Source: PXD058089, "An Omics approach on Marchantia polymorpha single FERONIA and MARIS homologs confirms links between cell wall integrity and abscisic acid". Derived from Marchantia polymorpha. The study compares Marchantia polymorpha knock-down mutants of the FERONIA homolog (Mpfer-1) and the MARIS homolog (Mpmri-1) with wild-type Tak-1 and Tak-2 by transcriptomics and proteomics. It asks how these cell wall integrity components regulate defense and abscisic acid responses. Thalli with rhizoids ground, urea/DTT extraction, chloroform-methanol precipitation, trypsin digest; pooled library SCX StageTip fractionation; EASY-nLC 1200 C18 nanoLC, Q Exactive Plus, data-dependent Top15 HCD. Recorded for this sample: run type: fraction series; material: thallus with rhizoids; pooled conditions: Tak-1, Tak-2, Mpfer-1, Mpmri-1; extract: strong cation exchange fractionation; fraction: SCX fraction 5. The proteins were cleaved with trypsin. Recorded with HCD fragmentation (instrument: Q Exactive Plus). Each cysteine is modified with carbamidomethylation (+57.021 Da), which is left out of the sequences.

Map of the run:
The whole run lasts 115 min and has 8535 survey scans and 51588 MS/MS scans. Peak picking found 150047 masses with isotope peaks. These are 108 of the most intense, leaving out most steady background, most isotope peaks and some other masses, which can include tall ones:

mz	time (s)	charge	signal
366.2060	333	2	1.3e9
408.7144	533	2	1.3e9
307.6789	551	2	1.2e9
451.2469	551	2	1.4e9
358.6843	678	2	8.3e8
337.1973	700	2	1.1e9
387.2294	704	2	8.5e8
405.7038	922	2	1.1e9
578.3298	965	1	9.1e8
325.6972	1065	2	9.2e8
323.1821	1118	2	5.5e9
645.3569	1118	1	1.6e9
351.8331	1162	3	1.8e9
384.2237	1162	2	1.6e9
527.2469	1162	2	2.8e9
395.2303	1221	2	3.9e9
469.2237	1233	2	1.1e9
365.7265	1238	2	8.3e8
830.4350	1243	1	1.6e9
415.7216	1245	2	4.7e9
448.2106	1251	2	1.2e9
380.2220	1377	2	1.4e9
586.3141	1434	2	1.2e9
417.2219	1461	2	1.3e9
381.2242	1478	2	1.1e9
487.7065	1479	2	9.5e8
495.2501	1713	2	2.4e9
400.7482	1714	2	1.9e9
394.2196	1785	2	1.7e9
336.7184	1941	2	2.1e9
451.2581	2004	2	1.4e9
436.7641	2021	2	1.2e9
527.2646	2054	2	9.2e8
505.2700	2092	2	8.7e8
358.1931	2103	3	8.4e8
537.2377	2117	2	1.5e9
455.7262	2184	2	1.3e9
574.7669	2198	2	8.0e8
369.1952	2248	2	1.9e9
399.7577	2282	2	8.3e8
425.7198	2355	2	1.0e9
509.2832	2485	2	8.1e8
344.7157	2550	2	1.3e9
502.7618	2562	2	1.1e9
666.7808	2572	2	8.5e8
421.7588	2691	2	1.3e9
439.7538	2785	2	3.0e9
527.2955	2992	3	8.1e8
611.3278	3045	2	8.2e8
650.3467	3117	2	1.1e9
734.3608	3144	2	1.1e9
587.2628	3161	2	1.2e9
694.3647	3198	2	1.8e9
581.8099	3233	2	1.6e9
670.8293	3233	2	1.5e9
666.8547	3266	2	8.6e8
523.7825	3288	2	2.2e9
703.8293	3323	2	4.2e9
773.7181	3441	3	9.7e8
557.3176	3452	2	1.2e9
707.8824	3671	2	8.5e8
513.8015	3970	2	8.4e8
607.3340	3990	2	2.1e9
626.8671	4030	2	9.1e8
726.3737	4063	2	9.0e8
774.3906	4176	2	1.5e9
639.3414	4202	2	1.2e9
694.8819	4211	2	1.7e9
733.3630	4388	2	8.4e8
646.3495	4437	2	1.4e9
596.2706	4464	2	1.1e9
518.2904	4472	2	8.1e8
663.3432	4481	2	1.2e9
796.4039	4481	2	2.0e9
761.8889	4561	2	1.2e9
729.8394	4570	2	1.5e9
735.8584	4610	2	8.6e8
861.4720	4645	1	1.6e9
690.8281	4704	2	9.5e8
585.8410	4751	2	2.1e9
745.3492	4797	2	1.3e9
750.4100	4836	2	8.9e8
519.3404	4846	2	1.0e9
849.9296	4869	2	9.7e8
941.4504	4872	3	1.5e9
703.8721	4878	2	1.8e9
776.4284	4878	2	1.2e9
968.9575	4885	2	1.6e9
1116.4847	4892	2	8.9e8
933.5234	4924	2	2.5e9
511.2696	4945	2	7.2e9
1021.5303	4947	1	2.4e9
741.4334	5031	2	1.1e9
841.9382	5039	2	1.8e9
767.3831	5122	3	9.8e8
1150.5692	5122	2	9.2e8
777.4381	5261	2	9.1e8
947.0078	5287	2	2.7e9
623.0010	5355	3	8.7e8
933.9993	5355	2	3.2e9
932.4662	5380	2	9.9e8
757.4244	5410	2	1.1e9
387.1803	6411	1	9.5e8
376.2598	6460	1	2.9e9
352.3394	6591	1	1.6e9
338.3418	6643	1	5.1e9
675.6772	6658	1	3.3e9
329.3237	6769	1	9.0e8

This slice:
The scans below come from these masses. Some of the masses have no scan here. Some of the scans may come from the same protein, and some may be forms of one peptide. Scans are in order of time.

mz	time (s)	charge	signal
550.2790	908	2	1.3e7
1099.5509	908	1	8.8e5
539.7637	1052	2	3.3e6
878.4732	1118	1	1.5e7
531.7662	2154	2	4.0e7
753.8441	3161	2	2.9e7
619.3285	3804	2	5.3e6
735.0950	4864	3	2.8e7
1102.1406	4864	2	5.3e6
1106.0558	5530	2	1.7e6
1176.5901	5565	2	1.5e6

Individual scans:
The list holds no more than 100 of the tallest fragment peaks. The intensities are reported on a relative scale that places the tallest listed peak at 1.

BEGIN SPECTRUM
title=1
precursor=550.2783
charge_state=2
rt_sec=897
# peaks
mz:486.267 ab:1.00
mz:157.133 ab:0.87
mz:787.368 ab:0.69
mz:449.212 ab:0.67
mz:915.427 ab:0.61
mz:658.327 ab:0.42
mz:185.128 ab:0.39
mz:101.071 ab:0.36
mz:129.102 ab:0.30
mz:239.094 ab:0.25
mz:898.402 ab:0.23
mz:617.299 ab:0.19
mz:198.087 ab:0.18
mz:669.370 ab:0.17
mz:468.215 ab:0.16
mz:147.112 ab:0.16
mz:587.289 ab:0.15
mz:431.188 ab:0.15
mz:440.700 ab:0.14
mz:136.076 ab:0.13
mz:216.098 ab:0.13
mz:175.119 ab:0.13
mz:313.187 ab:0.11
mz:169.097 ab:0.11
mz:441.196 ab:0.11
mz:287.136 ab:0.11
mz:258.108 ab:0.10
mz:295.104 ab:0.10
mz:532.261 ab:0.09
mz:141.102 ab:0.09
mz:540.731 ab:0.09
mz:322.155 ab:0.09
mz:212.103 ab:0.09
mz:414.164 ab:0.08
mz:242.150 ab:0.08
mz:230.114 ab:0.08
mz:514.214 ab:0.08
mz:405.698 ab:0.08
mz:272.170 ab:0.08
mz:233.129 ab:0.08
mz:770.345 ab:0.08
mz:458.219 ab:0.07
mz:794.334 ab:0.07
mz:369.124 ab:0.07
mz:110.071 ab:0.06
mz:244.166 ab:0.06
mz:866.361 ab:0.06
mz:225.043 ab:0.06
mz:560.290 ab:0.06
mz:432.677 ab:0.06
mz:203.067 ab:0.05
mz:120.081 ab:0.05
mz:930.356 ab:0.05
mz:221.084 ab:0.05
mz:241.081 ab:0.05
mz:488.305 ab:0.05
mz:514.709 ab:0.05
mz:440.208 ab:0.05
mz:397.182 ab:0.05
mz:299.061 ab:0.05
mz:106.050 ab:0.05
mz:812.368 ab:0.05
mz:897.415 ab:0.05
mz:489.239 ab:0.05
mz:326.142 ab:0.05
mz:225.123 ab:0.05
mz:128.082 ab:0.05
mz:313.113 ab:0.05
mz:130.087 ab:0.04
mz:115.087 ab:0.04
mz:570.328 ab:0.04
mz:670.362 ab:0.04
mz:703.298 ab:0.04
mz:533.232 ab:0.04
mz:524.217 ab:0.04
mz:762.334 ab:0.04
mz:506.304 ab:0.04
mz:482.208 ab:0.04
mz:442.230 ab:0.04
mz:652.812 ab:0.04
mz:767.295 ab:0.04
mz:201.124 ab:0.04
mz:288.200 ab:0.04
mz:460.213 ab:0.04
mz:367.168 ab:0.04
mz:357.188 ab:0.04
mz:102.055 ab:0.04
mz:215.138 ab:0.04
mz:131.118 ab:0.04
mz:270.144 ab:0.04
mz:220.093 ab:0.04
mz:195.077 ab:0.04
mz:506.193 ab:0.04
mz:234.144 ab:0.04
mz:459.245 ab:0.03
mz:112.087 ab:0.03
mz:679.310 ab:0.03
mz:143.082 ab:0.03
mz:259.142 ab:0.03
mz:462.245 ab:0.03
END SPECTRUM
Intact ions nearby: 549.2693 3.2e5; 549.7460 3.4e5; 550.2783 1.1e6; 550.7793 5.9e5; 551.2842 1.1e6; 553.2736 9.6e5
Peak annotations: a2 157.133; y7 787.368; y8-H2O^2 449.212; y8 915.427; y6 658.327; b2 185.128; imm Q 101.071; y8-NH3 898.402; b6 669.370; y5 587.289; y4 431.188; b3 313.187; internal-QE 258.108; internal-PN 212.103; y4-NH3 414.164; internal-LQ 242.150; internal-QE-CO 230.114; y7-NH3 770.345; y8^2 458.219; y2-NH3 203.067; y1 106.050; y8-H2O 897.415; b9-NH3^2 489.239; b4 442.230; internal-EAR 357.188; imm E 102.055; y2 220.093; imm R-NH3 112.087
Assignment: ALQEARPNNS - 99%
From: Fe-S cluster assembly factor HCF101, chloroplastic (AXG93_1669s1020, A0A176W408)

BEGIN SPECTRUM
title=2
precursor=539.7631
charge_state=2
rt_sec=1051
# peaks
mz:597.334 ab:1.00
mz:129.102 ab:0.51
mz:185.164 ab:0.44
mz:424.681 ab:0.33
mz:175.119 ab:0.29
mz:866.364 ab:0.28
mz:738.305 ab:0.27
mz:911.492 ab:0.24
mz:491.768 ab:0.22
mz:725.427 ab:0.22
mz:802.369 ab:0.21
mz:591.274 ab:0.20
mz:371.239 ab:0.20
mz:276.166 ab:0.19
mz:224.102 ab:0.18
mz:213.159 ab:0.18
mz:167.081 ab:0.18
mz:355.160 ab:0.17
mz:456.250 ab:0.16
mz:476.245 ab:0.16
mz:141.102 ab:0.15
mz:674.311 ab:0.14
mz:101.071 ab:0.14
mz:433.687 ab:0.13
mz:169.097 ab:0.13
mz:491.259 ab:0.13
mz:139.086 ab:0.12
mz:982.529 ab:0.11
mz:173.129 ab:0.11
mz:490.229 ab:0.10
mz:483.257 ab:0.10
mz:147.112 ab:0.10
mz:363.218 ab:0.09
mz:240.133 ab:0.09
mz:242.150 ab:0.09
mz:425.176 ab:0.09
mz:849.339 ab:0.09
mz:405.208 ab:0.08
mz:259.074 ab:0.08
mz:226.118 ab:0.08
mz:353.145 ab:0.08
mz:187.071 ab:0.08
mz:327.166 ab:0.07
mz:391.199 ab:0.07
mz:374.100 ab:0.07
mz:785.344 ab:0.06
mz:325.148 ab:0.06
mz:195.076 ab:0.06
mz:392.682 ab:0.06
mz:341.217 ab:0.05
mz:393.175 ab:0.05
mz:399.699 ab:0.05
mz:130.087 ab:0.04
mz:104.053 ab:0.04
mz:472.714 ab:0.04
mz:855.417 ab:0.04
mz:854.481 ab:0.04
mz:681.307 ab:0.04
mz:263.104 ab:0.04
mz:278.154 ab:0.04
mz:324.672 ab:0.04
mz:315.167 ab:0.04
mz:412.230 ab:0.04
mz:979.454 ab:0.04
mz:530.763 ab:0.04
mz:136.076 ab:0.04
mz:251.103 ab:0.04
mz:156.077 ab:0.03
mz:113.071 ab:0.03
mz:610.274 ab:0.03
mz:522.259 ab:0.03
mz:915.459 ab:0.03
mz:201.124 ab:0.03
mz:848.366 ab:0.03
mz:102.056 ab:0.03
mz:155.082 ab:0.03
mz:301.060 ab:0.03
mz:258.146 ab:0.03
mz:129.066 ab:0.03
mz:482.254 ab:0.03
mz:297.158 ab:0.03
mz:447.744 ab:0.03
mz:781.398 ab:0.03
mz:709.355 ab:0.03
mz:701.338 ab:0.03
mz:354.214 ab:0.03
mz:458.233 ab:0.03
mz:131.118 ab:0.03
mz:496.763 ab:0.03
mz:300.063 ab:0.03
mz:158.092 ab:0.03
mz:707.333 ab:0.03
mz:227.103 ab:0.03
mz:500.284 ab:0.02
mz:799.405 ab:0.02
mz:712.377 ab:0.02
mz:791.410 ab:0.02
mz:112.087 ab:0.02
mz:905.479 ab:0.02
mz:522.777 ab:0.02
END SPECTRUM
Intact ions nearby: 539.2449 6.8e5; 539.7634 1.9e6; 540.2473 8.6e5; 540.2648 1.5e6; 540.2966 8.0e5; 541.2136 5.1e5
Peak annotations: a2 185.164; y7-H2O^2 424.681; y1 175.119; y7 866.364; y6 738.305; y7-CH4SO 802.369; y5 591.274; y2 276.166; b2 213.159; y4 476.245; b6 674.311; imm Q 101.071; y7^2 433.687; y8^2 490.229; y7-NH3^2 425.176; y7-NH3 849.339; y3 405.208; b7-H2O 785.344; b3 341.217; imm M 104.053; y8 979.454; p-H2O^2 530.763; imm E 102.056; y4-H2O 458.233; y1-NH3 158.092; imm R-NH3 112.087
Assignment: VLQM(ox)DAETR - 99%
From: Fe-S cluster assembly factor HCF101, chloroplastic (AXG93_1669s1020, A0A176W408)

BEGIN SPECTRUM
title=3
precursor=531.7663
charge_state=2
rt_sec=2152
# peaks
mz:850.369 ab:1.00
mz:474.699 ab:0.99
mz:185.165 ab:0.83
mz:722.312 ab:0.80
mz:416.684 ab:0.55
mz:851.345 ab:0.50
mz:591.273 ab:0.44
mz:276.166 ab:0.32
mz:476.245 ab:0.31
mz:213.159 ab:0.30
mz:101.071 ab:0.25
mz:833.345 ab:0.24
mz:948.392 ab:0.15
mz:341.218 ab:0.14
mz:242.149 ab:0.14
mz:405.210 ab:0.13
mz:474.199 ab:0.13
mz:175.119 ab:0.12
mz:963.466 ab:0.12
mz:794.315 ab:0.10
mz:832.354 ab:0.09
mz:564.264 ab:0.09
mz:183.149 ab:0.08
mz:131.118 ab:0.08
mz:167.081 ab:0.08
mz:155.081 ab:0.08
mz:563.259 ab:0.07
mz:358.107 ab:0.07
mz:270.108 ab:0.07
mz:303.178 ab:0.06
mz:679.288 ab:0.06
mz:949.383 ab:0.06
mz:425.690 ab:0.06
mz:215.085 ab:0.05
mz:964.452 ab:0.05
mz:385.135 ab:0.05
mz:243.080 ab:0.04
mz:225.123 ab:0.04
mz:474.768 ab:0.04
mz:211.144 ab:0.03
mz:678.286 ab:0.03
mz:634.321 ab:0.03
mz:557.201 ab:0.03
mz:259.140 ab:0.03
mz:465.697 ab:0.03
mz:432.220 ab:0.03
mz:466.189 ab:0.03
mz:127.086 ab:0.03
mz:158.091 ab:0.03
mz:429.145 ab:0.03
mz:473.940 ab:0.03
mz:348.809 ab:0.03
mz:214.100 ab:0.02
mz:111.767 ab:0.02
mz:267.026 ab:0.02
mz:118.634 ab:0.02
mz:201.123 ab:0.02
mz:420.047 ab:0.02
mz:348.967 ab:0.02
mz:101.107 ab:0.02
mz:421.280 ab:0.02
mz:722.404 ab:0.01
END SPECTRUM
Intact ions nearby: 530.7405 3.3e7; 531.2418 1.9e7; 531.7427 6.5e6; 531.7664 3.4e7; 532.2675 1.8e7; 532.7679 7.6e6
Compared with scan 2, this peptide measures about 15.99 Da lighter. The peaks in common include that scan's b2, b3, y1, y2, y3, y4 and y5. Moved by the same mass, divided by the ion's charge: that scan's y6 to 722.312, y7 to 850.369, y7^2 to 425.690.
Peak annotations: y7 850.369; a2 185.165; y6 722.312; y7-H2O^2 416.684; y5 591.273; y2 276.166; y4 476.245; b2 213.159; imm Q 101.071; y7-NH3 833.345; b3 341.218; internal-LQ 242.149; y3 405.210; y1 175.119; y7-H2O 832.354; y7^2 425.690; y2-NH3 259.140; y1-NH3 158.091
Assignment: VLQMDAETR - 99%
From: Fe-S cluster assembly factor HCF101, chloroplastic (AXG93_1669s1020, A0A176W408)

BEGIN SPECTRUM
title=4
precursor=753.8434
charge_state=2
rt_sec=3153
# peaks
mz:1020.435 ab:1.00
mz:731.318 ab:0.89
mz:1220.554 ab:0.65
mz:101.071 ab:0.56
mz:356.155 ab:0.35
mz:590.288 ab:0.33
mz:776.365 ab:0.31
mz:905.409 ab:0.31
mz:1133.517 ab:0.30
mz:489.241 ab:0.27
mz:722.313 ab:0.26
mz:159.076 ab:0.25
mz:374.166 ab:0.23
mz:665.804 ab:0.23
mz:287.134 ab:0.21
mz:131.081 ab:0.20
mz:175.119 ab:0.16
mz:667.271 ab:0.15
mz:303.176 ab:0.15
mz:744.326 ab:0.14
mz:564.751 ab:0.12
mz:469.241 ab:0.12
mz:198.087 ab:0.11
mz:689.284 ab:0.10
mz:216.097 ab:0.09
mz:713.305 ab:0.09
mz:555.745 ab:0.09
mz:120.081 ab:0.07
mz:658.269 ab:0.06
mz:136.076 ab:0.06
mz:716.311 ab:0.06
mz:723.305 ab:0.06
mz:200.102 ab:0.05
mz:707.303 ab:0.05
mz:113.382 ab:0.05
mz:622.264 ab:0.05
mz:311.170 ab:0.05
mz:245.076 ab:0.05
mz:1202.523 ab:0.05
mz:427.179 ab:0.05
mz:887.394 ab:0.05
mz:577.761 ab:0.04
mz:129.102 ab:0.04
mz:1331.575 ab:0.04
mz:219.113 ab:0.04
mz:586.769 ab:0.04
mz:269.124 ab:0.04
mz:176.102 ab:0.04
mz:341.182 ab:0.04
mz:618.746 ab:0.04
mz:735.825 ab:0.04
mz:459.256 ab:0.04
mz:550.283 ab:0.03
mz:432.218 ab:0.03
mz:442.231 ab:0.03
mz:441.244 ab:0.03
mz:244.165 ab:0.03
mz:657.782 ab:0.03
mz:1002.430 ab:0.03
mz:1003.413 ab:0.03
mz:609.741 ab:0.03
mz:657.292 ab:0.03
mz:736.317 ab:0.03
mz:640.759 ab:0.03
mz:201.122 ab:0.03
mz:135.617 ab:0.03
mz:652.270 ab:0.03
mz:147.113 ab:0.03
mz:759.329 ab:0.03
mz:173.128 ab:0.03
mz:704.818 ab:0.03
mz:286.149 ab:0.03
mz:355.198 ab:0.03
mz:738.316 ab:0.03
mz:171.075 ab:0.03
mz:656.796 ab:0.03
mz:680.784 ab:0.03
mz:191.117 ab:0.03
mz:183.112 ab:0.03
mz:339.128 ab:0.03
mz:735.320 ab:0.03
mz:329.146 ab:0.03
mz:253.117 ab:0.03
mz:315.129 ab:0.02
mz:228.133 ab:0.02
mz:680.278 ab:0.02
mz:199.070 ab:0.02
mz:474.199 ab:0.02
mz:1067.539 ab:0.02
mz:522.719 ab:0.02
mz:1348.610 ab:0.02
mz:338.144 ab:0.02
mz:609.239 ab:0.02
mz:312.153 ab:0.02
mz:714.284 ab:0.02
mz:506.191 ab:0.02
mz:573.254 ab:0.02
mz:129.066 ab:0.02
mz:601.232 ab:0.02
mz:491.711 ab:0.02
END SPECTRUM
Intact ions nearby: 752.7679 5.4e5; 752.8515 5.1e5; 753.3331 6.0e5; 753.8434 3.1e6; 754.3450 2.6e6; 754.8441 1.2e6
Peak annotations: y8 1020.435; b7 731.318; y10 1220.554; imm Q 101.071; b4-H2O 356.155; y5 590.288; y6 776.365; y7 905.409; y9 1133.517; y4 489.241; b2 159.076; b4 374.166; y11-H2O^2 665.804; b3 287.134; a2 131.081; y1 175.119; y2 303.176; b5-H2O 469.241; internal-QS-H2O 198.087; internal-QS 216.097; b7-H2O 713.305; internal-AQ 200.102; internal-DE 245.076; y7-H2O 887.394; y11-NH3 1331.575; b3-H2O 269.124; y3 432.218; y8-H2O 1002.430; y8-NH3 1003.413; internal-SI 201.122; internal-SI-CO 173.128; y2-NH3 286.149; internal-SI-H2O 183.112; internal-GEQ 315.129; internal-EWTG 474.199; y11 1348.610
Assignment: SAQSIDEWTGEQR - 99%
From: Fe-S cluster assembly factor HCF101, chloroplastic (AXG93_1669s1020, A0A176W408)

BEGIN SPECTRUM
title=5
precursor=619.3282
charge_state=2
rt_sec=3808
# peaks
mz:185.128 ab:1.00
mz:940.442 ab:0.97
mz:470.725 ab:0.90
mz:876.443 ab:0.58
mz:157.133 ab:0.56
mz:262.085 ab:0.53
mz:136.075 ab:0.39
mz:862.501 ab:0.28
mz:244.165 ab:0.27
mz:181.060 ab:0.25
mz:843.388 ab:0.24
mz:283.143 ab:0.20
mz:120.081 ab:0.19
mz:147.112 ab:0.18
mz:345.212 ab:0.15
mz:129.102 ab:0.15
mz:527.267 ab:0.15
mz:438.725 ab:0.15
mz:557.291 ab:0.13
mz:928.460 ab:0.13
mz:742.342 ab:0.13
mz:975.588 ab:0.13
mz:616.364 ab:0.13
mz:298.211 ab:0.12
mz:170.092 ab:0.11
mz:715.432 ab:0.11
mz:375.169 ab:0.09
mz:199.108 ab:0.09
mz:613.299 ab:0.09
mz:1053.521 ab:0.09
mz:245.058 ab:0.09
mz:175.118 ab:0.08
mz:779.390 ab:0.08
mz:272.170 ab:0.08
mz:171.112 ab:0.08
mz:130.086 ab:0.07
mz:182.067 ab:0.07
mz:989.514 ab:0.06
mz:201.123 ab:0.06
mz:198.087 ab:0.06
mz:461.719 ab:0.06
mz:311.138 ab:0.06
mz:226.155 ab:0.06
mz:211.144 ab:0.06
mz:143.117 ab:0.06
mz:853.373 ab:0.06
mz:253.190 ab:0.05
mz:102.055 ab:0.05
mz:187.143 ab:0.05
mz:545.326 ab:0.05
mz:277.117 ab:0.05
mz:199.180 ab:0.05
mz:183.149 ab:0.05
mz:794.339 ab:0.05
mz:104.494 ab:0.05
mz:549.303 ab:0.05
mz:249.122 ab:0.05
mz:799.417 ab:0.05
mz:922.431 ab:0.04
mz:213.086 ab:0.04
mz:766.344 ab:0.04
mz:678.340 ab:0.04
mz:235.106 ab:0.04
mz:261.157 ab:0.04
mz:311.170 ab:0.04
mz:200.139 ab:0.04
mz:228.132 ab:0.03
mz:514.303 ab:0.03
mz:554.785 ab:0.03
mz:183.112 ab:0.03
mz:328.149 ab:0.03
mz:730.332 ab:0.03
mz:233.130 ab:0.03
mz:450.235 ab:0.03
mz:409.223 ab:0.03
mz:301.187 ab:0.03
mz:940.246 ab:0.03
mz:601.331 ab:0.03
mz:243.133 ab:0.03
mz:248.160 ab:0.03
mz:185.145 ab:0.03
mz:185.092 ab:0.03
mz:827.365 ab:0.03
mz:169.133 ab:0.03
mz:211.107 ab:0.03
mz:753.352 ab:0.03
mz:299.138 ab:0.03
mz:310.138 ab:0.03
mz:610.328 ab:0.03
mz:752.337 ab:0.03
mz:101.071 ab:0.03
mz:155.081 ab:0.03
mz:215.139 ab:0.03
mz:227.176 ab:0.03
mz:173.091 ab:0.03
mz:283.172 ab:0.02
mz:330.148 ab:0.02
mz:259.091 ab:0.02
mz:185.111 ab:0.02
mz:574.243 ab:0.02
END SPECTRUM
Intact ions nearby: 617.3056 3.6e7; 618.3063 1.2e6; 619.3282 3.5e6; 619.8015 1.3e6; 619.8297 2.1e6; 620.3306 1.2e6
Peak annotations: b2 185.128; y8 940.442; y8^2 470.725; y8-CH4SO 876.443; a2 157.133; imm Y 136.075; y7 843.388; y1 147.112; y1-H2O 129.102; y9^2 527.267; y8-CH4SO^2 438.725; y6 742.342; b3 298.211; internal-PT 199.108; y5 613.299; y9 1053.521; y7-CH4SO 779.390; internal-PT-CO 171.112; y1-NH3 130.086; y8-H2O^2 461.719; internal-IP 211.144; imm E 102.055; internal-II-CO 199.180; internal-IP-CO 183.149; y5-CH4SO 549.303; y8-H2O 922.431; y6-CH4SO 678.340; internal-PTE 328.149; y4 450.235; internal-PTE-H2O 310.138; internal-II 227.176
Assignment: AIIPTEYM(ox)GVK - 99%
From: Fe-S cluster assembly factor HCF101, chloroplastic (AXG93_1669s1020, A0A176W408)
Likely interfering peptide: YFEEIPDTPK, charge 2, m/z 619.80; its peaks: y2 244.165; b2 311.138; y3 345.212; y5 557.291; y7 799.417; y8 928.460

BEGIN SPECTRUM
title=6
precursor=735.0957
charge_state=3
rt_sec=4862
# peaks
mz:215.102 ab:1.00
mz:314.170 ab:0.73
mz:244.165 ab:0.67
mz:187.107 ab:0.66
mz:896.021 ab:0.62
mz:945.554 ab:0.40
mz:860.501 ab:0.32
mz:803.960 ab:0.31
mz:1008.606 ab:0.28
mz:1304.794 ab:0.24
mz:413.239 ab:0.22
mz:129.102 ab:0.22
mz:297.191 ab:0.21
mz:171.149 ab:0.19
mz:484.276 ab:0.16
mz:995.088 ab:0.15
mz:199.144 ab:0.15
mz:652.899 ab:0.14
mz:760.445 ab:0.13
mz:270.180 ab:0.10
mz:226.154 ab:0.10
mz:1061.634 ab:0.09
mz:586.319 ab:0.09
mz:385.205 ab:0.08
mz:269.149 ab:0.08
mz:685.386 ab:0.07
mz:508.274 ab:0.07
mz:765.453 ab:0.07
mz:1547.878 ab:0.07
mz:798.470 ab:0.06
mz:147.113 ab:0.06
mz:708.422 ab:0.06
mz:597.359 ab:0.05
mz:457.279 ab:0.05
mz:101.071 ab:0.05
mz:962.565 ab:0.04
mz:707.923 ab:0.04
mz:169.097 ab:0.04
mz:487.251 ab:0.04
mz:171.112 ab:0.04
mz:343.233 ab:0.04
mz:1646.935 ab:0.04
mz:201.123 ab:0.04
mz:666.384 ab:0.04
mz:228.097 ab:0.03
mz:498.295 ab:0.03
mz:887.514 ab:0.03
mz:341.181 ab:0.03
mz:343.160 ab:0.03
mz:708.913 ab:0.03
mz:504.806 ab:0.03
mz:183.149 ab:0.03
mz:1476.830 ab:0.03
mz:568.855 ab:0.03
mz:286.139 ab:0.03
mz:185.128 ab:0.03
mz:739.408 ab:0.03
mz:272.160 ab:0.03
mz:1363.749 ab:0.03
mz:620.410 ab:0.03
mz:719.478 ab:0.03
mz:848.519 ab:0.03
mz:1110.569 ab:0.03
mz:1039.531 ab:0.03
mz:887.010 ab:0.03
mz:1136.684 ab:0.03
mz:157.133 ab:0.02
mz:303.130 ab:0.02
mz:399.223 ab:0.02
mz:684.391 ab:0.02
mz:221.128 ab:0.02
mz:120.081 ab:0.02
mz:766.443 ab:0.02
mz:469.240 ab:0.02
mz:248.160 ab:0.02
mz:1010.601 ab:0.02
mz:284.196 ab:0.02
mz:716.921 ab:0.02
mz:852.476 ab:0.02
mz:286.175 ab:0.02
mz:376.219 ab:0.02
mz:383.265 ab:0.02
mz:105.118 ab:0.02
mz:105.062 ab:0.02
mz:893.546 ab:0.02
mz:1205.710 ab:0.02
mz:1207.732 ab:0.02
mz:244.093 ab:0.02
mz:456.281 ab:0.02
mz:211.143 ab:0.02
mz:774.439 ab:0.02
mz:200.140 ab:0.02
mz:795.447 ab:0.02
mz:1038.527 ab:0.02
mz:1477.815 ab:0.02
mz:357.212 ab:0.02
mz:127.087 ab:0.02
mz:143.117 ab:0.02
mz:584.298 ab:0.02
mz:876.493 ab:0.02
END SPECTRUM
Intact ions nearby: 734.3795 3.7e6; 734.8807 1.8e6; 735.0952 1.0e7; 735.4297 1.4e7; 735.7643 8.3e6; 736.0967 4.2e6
Peak annotations: b2 215.102; b3 314.170; y2 244.165; a2 187.107; y17^2 896.021; y18^2 945.554; y16^2 860.501; y15^2 803.960; y9 1008.606; y12 1304.794; b4 413.239; y1-H2O 129.102; internal-PAK 297.191; internal-VV-CO 171.149; b5 484.276; y19^2 995.088; internal-VV 199.144; y12^2 652.899; y14^2 760.445; internal-VVA 270.180; y2-H2O 226.154; y5 586.319; y6 685.386; y7 798.470; y1 147.113; y13-NH3^2 708.422; b6 597.359; y4 457.279; imm Q 101.071; y13-H2O^2 707.923; internal-PA 169.097; internal-VA 171.112; y3 343.233; internal-LS 201.123; b7-H2O 666.384; y17-NH3^2 887.514; internal-VEN 343.160; y9^2 504.806; internal-PI-CO 183.149; y10^2 568.855; internal-AL 185.128; internal-ALS 272.160; internal-PAKPIL 620.410; y17-H2O^2 887.010; internal-AL-CO 157.133; internal-SSQ 303.130; b7 684.391; internal-VAL 284.196; a3 286.175; internal-VVAL 383.265; y8-H2O 893.546; y11 1207.732; internal-EN 244.093; y8^2 456.281; internal-PI 211.143; internal-AK 200.140; y15-NH3^2 795.447; internal-VA-CO 143.117
Assignment: DVVVALSSQPAKPILVENVPK - 99%
From: Fe-S cluster assembly factor HCF101, chloroplastic (AXG93_1669s1020, A0A176W408)

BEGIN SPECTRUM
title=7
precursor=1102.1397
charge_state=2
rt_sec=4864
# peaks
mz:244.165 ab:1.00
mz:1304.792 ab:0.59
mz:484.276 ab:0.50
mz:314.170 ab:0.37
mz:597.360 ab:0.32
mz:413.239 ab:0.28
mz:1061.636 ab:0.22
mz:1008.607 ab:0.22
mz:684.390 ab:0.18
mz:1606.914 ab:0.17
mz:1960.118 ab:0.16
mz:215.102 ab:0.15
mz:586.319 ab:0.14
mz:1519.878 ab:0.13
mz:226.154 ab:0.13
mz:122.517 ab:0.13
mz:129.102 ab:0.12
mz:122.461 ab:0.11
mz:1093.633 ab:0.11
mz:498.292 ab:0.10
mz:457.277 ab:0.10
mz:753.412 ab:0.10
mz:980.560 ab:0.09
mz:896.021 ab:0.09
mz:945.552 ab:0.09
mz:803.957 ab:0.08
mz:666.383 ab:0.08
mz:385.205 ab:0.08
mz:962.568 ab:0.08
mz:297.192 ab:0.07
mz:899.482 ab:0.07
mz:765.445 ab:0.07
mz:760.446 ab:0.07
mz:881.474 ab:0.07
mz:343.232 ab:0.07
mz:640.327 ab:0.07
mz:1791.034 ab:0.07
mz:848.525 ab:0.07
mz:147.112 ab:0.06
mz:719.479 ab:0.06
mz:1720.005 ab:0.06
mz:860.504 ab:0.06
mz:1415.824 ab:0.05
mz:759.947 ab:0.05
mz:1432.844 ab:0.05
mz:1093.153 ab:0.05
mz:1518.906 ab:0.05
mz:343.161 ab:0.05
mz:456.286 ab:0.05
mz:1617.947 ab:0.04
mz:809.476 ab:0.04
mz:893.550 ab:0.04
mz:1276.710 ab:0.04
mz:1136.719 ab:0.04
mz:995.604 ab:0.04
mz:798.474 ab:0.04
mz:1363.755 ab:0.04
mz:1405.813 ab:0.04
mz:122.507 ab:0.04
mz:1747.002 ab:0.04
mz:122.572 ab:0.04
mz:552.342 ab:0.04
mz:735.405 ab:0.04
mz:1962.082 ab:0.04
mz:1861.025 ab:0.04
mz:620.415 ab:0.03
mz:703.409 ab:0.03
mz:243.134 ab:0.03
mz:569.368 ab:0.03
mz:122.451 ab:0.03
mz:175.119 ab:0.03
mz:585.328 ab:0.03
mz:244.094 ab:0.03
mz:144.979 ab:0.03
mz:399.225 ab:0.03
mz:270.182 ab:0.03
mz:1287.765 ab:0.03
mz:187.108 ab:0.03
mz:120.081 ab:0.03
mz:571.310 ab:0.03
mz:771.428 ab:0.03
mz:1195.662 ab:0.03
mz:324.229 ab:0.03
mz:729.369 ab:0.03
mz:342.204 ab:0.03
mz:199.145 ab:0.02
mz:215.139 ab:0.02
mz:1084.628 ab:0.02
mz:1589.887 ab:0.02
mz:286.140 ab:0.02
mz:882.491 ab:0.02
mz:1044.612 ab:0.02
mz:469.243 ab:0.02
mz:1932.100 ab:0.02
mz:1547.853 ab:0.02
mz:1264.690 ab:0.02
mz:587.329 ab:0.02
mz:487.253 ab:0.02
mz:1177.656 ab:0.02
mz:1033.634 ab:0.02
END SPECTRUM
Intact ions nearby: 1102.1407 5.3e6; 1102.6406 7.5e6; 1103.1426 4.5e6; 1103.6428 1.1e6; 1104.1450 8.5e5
The same neutral mass as scan 6, in a different charge state and at about the same time. Shared peaks include scan 6's y7, y9, y12, y14^2, y15^2, y16^2, y17^2 and y18^2.
Peak annotations: y2 244.165; y12 1304.792; b5 484.276; b3 314.170; b6 597.360; b4 413.239; y9 1008.607; b7 684.390; y15 1606.914; b19 1960.118; b2 215.102; y5 586.319; y14 1519.878; y2-H2O 226.154; y1-H2O 129.102; p-NH3^2 1093.633; y4 457.277; b8-H2O 753.412; b19^2 980.560; y17^2 896.021; y18^2 945.552; y15^2 803.957; b7-H2O 666.383; internal-PAK 297.192; b9 899.482; y14^2 760.446; b9-H2O 881.474; y3 343.232; y17 1791.034; y1 147.112; y16 1720.005; y16^2 860.504; y13-NH3 1415.824; b15^2 759.947; y13 1432.844; b15 1518.906; internal-VEN 343.161; b16 1617.947; b16^2 809.476; y8-H2O 893.550; y10 1136.719; y7 798.474; b14 1405.813; b17 1747.002; internal-PILVE 552.342; b18 1861.025; internal-PAKPIL 620.415; b14^2 703.409; a6 569.368; internal-EN 244.094; internal-VVA 270.182; y12-NH3 1287.765; a2 187.108; b8 771.428; b12 1195.662; internal-PIL 324.229; internal-LVE 342.204; internal-VV 199.145; y15-NH3 1589.887; y20^2 1044.612; b12-H2O 1177.656
Assignment: DVVVALSSQPAKPILVENVPK - 99%
From: Fe-S cluster assembly factor HCF101, chloroplastic (AXG93_1669s1020, A0A176W408)

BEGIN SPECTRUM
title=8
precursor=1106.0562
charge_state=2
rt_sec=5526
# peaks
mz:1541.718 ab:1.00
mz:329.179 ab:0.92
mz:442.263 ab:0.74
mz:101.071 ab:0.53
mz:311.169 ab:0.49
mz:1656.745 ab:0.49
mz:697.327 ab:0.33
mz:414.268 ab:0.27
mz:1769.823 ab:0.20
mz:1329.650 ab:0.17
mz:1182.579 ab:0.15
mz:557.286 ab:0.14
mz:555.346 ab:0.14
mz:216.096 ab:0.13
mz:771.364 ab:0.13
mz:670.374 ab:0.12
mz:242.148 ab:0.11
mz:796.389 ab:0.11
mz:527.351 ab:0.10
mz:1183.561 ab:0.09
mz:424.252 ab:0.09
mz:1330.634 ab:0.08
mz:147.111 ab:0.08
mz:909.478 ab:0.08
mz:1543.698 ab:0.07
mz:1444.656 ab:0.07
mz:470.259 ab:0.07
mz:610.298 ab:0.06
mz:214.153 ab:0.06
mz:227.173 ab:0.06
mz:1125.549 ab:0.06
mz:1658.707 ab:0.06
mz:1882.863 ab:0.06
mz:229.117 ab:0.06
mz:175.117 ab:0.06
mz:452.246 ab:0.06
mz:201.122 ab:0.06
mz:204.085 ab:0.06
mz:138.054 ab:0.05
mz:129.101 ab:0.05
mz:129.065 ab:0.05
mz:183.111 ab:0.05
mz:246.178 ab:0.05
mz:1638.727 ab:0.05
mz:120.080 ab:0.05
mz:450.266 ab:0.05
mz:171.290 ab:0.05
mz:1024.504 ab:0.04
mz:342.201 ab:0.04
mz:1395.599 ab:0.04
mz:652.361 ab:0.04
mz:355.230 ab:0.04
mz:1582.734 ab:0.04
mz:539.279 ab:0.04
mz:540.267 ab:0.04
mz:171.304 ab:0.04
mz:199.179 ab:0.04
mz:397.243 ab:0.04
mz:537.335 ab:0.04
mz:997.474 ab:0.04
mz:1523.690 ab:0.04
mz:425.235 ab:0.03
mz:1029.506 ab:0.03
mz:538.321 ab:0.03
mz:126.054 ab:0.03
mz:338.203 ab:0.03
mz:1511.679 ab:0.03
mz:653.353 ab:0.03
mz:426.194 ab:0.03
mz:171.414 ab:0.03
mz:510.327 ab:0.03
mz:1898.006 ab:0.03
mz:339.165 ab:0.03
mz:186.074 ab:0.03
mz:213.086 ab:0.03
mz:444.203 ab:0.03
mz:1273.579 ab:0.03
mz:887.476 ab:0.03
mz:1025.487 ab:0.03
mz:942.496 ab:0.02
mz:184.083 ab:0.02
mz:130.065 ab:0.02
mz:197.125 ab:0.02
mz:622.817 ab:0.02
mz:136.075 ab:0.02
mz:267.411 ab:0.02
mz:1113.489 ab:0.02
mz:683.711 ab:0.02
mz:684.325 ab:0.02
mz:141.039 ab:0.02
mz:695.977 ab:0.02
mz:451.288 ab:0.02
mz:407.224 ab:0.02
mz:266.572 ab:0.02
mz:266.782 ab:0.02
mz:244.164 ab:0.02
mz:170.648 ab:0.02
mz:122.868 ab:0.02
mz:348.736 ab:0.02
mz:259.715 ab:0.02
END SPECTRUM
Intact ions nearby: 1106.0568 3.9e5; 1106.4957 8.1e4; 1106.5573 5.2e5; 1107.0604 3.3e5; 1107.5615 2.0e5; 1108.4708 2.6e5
Peak annotations: y14 1541.718; b3 329.179; b4 442.263; imm Q 101.071; b3-H2O 311.169; y15 1656.745; y6 697.327; a4 414.268; y16 1769.823; y12 1329.650; y11 1182.579; b5 555.346; internal-SQ 216.096; y14^2 771.364; b6 670.374; internal-QI 242.148; y7 796.389; a5 527.351; b4-H2O 424.252; y1 147.111; y8 909.478; y13 1444.656; internal-QIID 470.259; y5 610.298; internal-QI-CO 214.153; internal-II 227.173; y10 1125.549; internal-ID 229.117; b2 201.122; y1-H2O 129.101; b2-H2O 183.111; y2 246.178; y15-H2O 1638.727; imm F 120.080; y4 450.266; y9 1024.504; internal-IID 342.201; b6-H2O 652.361; internal-QII 355.230; internal-II-CO 199.179; b5-H2O 537.335; y18-NH3^2 997.474; y14-H2O 1523.690; b4-NH3 425.235; b9 1029.506; b5-NH3 538.321; b6-NH3 653.353; internal-DP 213.086
Assignment: LSQIIDPDFGTDIVSCGFVK - 99%
From: Fe-S cluster assembly factor HCF101, chloroplastic (AXG93_1669s1020, A0A176W408)

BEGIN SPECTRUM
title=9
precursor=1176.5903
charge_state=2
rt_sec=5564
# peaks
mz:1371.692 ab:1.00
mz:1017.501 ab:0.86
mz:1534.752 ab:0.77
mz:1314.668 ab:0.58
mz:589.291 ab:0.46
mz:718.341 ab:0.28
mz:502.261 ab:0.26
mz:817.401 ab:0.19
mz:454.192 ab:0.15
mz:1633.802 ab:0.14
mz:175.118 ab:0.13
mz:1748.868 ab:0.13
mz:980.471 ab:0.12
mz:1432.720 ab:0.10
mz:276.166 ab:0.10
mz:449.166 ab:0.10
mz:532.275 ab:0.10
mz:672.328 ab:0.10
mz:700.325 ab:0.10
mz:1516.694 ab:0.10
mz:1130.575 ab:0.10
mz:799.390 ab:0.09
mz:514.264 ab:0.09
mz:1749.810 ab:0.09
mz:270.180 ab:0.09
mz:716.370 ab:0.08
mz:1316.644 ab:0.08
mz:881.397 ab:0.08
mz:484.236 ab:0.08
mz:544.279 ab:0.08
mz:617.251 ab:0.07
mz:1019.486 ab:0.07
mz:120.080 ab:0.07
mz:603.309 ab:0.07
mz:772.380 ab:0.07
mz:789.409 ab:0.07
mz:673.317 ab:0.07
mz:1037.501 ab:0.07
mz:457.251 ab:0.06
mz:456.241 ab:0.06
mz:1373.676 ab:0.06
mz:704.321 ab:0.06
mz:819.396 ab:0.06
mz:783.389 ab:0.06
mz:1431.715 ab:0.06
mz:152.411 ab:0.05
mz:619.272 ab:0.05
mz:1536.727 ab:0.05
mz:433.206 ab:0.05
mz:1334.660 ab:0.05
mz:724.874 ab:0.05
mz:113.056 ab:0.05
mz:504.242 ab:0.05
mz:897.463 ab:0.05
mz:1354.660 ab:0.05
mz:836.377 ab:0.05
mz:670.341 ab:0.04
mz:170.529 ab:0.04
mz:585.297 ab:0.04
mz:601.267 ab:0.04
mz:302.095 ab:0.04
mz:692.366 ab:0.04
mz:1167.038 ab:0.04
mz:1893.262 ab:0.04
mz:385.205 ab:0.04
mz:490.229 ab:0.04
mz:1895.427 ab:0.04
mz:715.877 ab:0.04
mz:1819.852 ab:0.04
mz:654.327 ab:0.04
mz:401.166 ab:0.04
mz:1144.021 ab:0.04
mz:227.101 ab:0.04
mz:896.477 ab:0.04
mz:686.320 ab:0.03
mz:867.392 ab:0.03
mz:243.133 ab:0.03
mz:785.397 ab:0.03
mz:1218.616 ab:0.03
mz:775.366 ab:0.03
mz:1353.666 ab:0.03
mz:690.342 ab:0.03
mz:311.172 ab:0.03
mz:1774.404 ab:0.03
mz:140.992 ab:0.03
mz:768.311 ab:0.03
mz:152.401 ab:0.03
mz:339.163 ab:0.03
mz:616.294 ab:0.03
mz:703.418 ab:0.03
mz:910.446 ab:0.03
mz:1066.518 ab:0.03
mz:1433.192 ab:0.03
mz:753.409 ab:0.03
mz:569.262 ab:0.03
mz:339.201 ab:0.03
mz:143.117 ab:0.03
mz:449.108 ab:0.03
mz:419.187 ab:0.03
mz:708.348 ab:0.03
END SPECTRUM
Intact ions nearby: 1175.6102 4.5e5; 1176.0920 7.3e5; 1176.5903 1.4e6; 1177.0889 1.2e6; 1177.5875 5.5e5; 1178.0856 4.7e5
Peak annotations: y13 1371.692; y9 1017.501; y14 1534.752; y12 1314.668; y5 589.291; b7 718.341; y4 502.261; b8 817.401; y1 175.118; b9 980.471; b14 M+1 1432.720; y2 276.166; internal-FDAD 449.166; b5 532.275; b7-H2O 700.325; y10 1130.575; b8-H2O 799.390; b5-H2O 514.264; b3 270.180; b13-H2O 1316.644; b10-H2O 1019.486; imm F 120.080; b6 603.309; a8 789.409; b10 1037.501; y7 819.396; b14 1431.715; internal-GIFD 433.206; b13 1334.660; y13-NH3 1354.660; b6-H2O 585.297; internal-DAD 302.095; internal-DADV 401.166; internal-PE 227.101; a7 690.342; y17^2 910.446
Assignment: VGIFDADVYGPSLPTMVSPETR as its M+1 isotope - 99%
From: Fe-S cluster assembly factor HCF101, chloroplastic (AXG93_1669s1020, A0A176W408)

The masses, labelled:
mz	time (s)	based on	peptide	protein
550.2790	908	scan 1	ALQEARPNNS	Fe-S cluster assembly factor HCF101, chloroplastic (A0A176W408)
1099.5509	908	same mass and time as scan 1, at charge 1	ALQEARPNNS	Fe-S cluster assembly factor HCF101, chloroplastic (A0A176W408)
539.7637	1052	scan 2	VLQM(ox)DAETR	Fe-S cluster assembly factor HCF101, chloroplastic (A0A176W408)
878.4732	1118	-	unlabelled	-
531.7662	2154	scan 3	VLQMDAETR	Fe-S cluster assembly factor HCF101, chloroplastic (A0A176W408)
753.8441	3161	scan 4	SAQSIDEWTGEQR	Fe-S cluster assembly factor HCF101, chloroplastic (A0A176W408)
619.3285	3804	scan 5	AIIPTEYM(ox)GVK	Fe-S cluster assembly factor HCF101, chloroplastic (A0A176W408)
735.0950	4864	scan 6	DVVVALSSQPAKPILVENVPK	Fe-S cluster assembly factor HCF101, chloroplastic (A0A176W408)
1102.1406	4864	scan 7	DVVVALSSQPAKPILVENVPK	Fe-S cluster assembly factor HCF101, chloroplastic (A0A176W408)
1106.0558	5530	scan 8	LSQIIDPDFGTDIVSCGFVK	Fe-S cluster assembly factor HCF101, chloroplastic (A0A176W408)
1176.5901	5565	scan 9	VGIFDADVYGPSLPTMVSPETR as its M+1 isotope	Fe-S cluster assembly factor HCF101, chloroplastic (A0A176W408)

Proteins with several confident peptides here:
- Scans 1, 2, 3, 4, 5, 6, 7, 8 and 9: 7 peptides of Fe-S cluster assembly factor HCF101, chloroplastic (AXG93_1669s1020, A0A176W408). These scans cover residues 175-194, 238-258, 296-337, 551-563 and 656-665 of its 665 residues.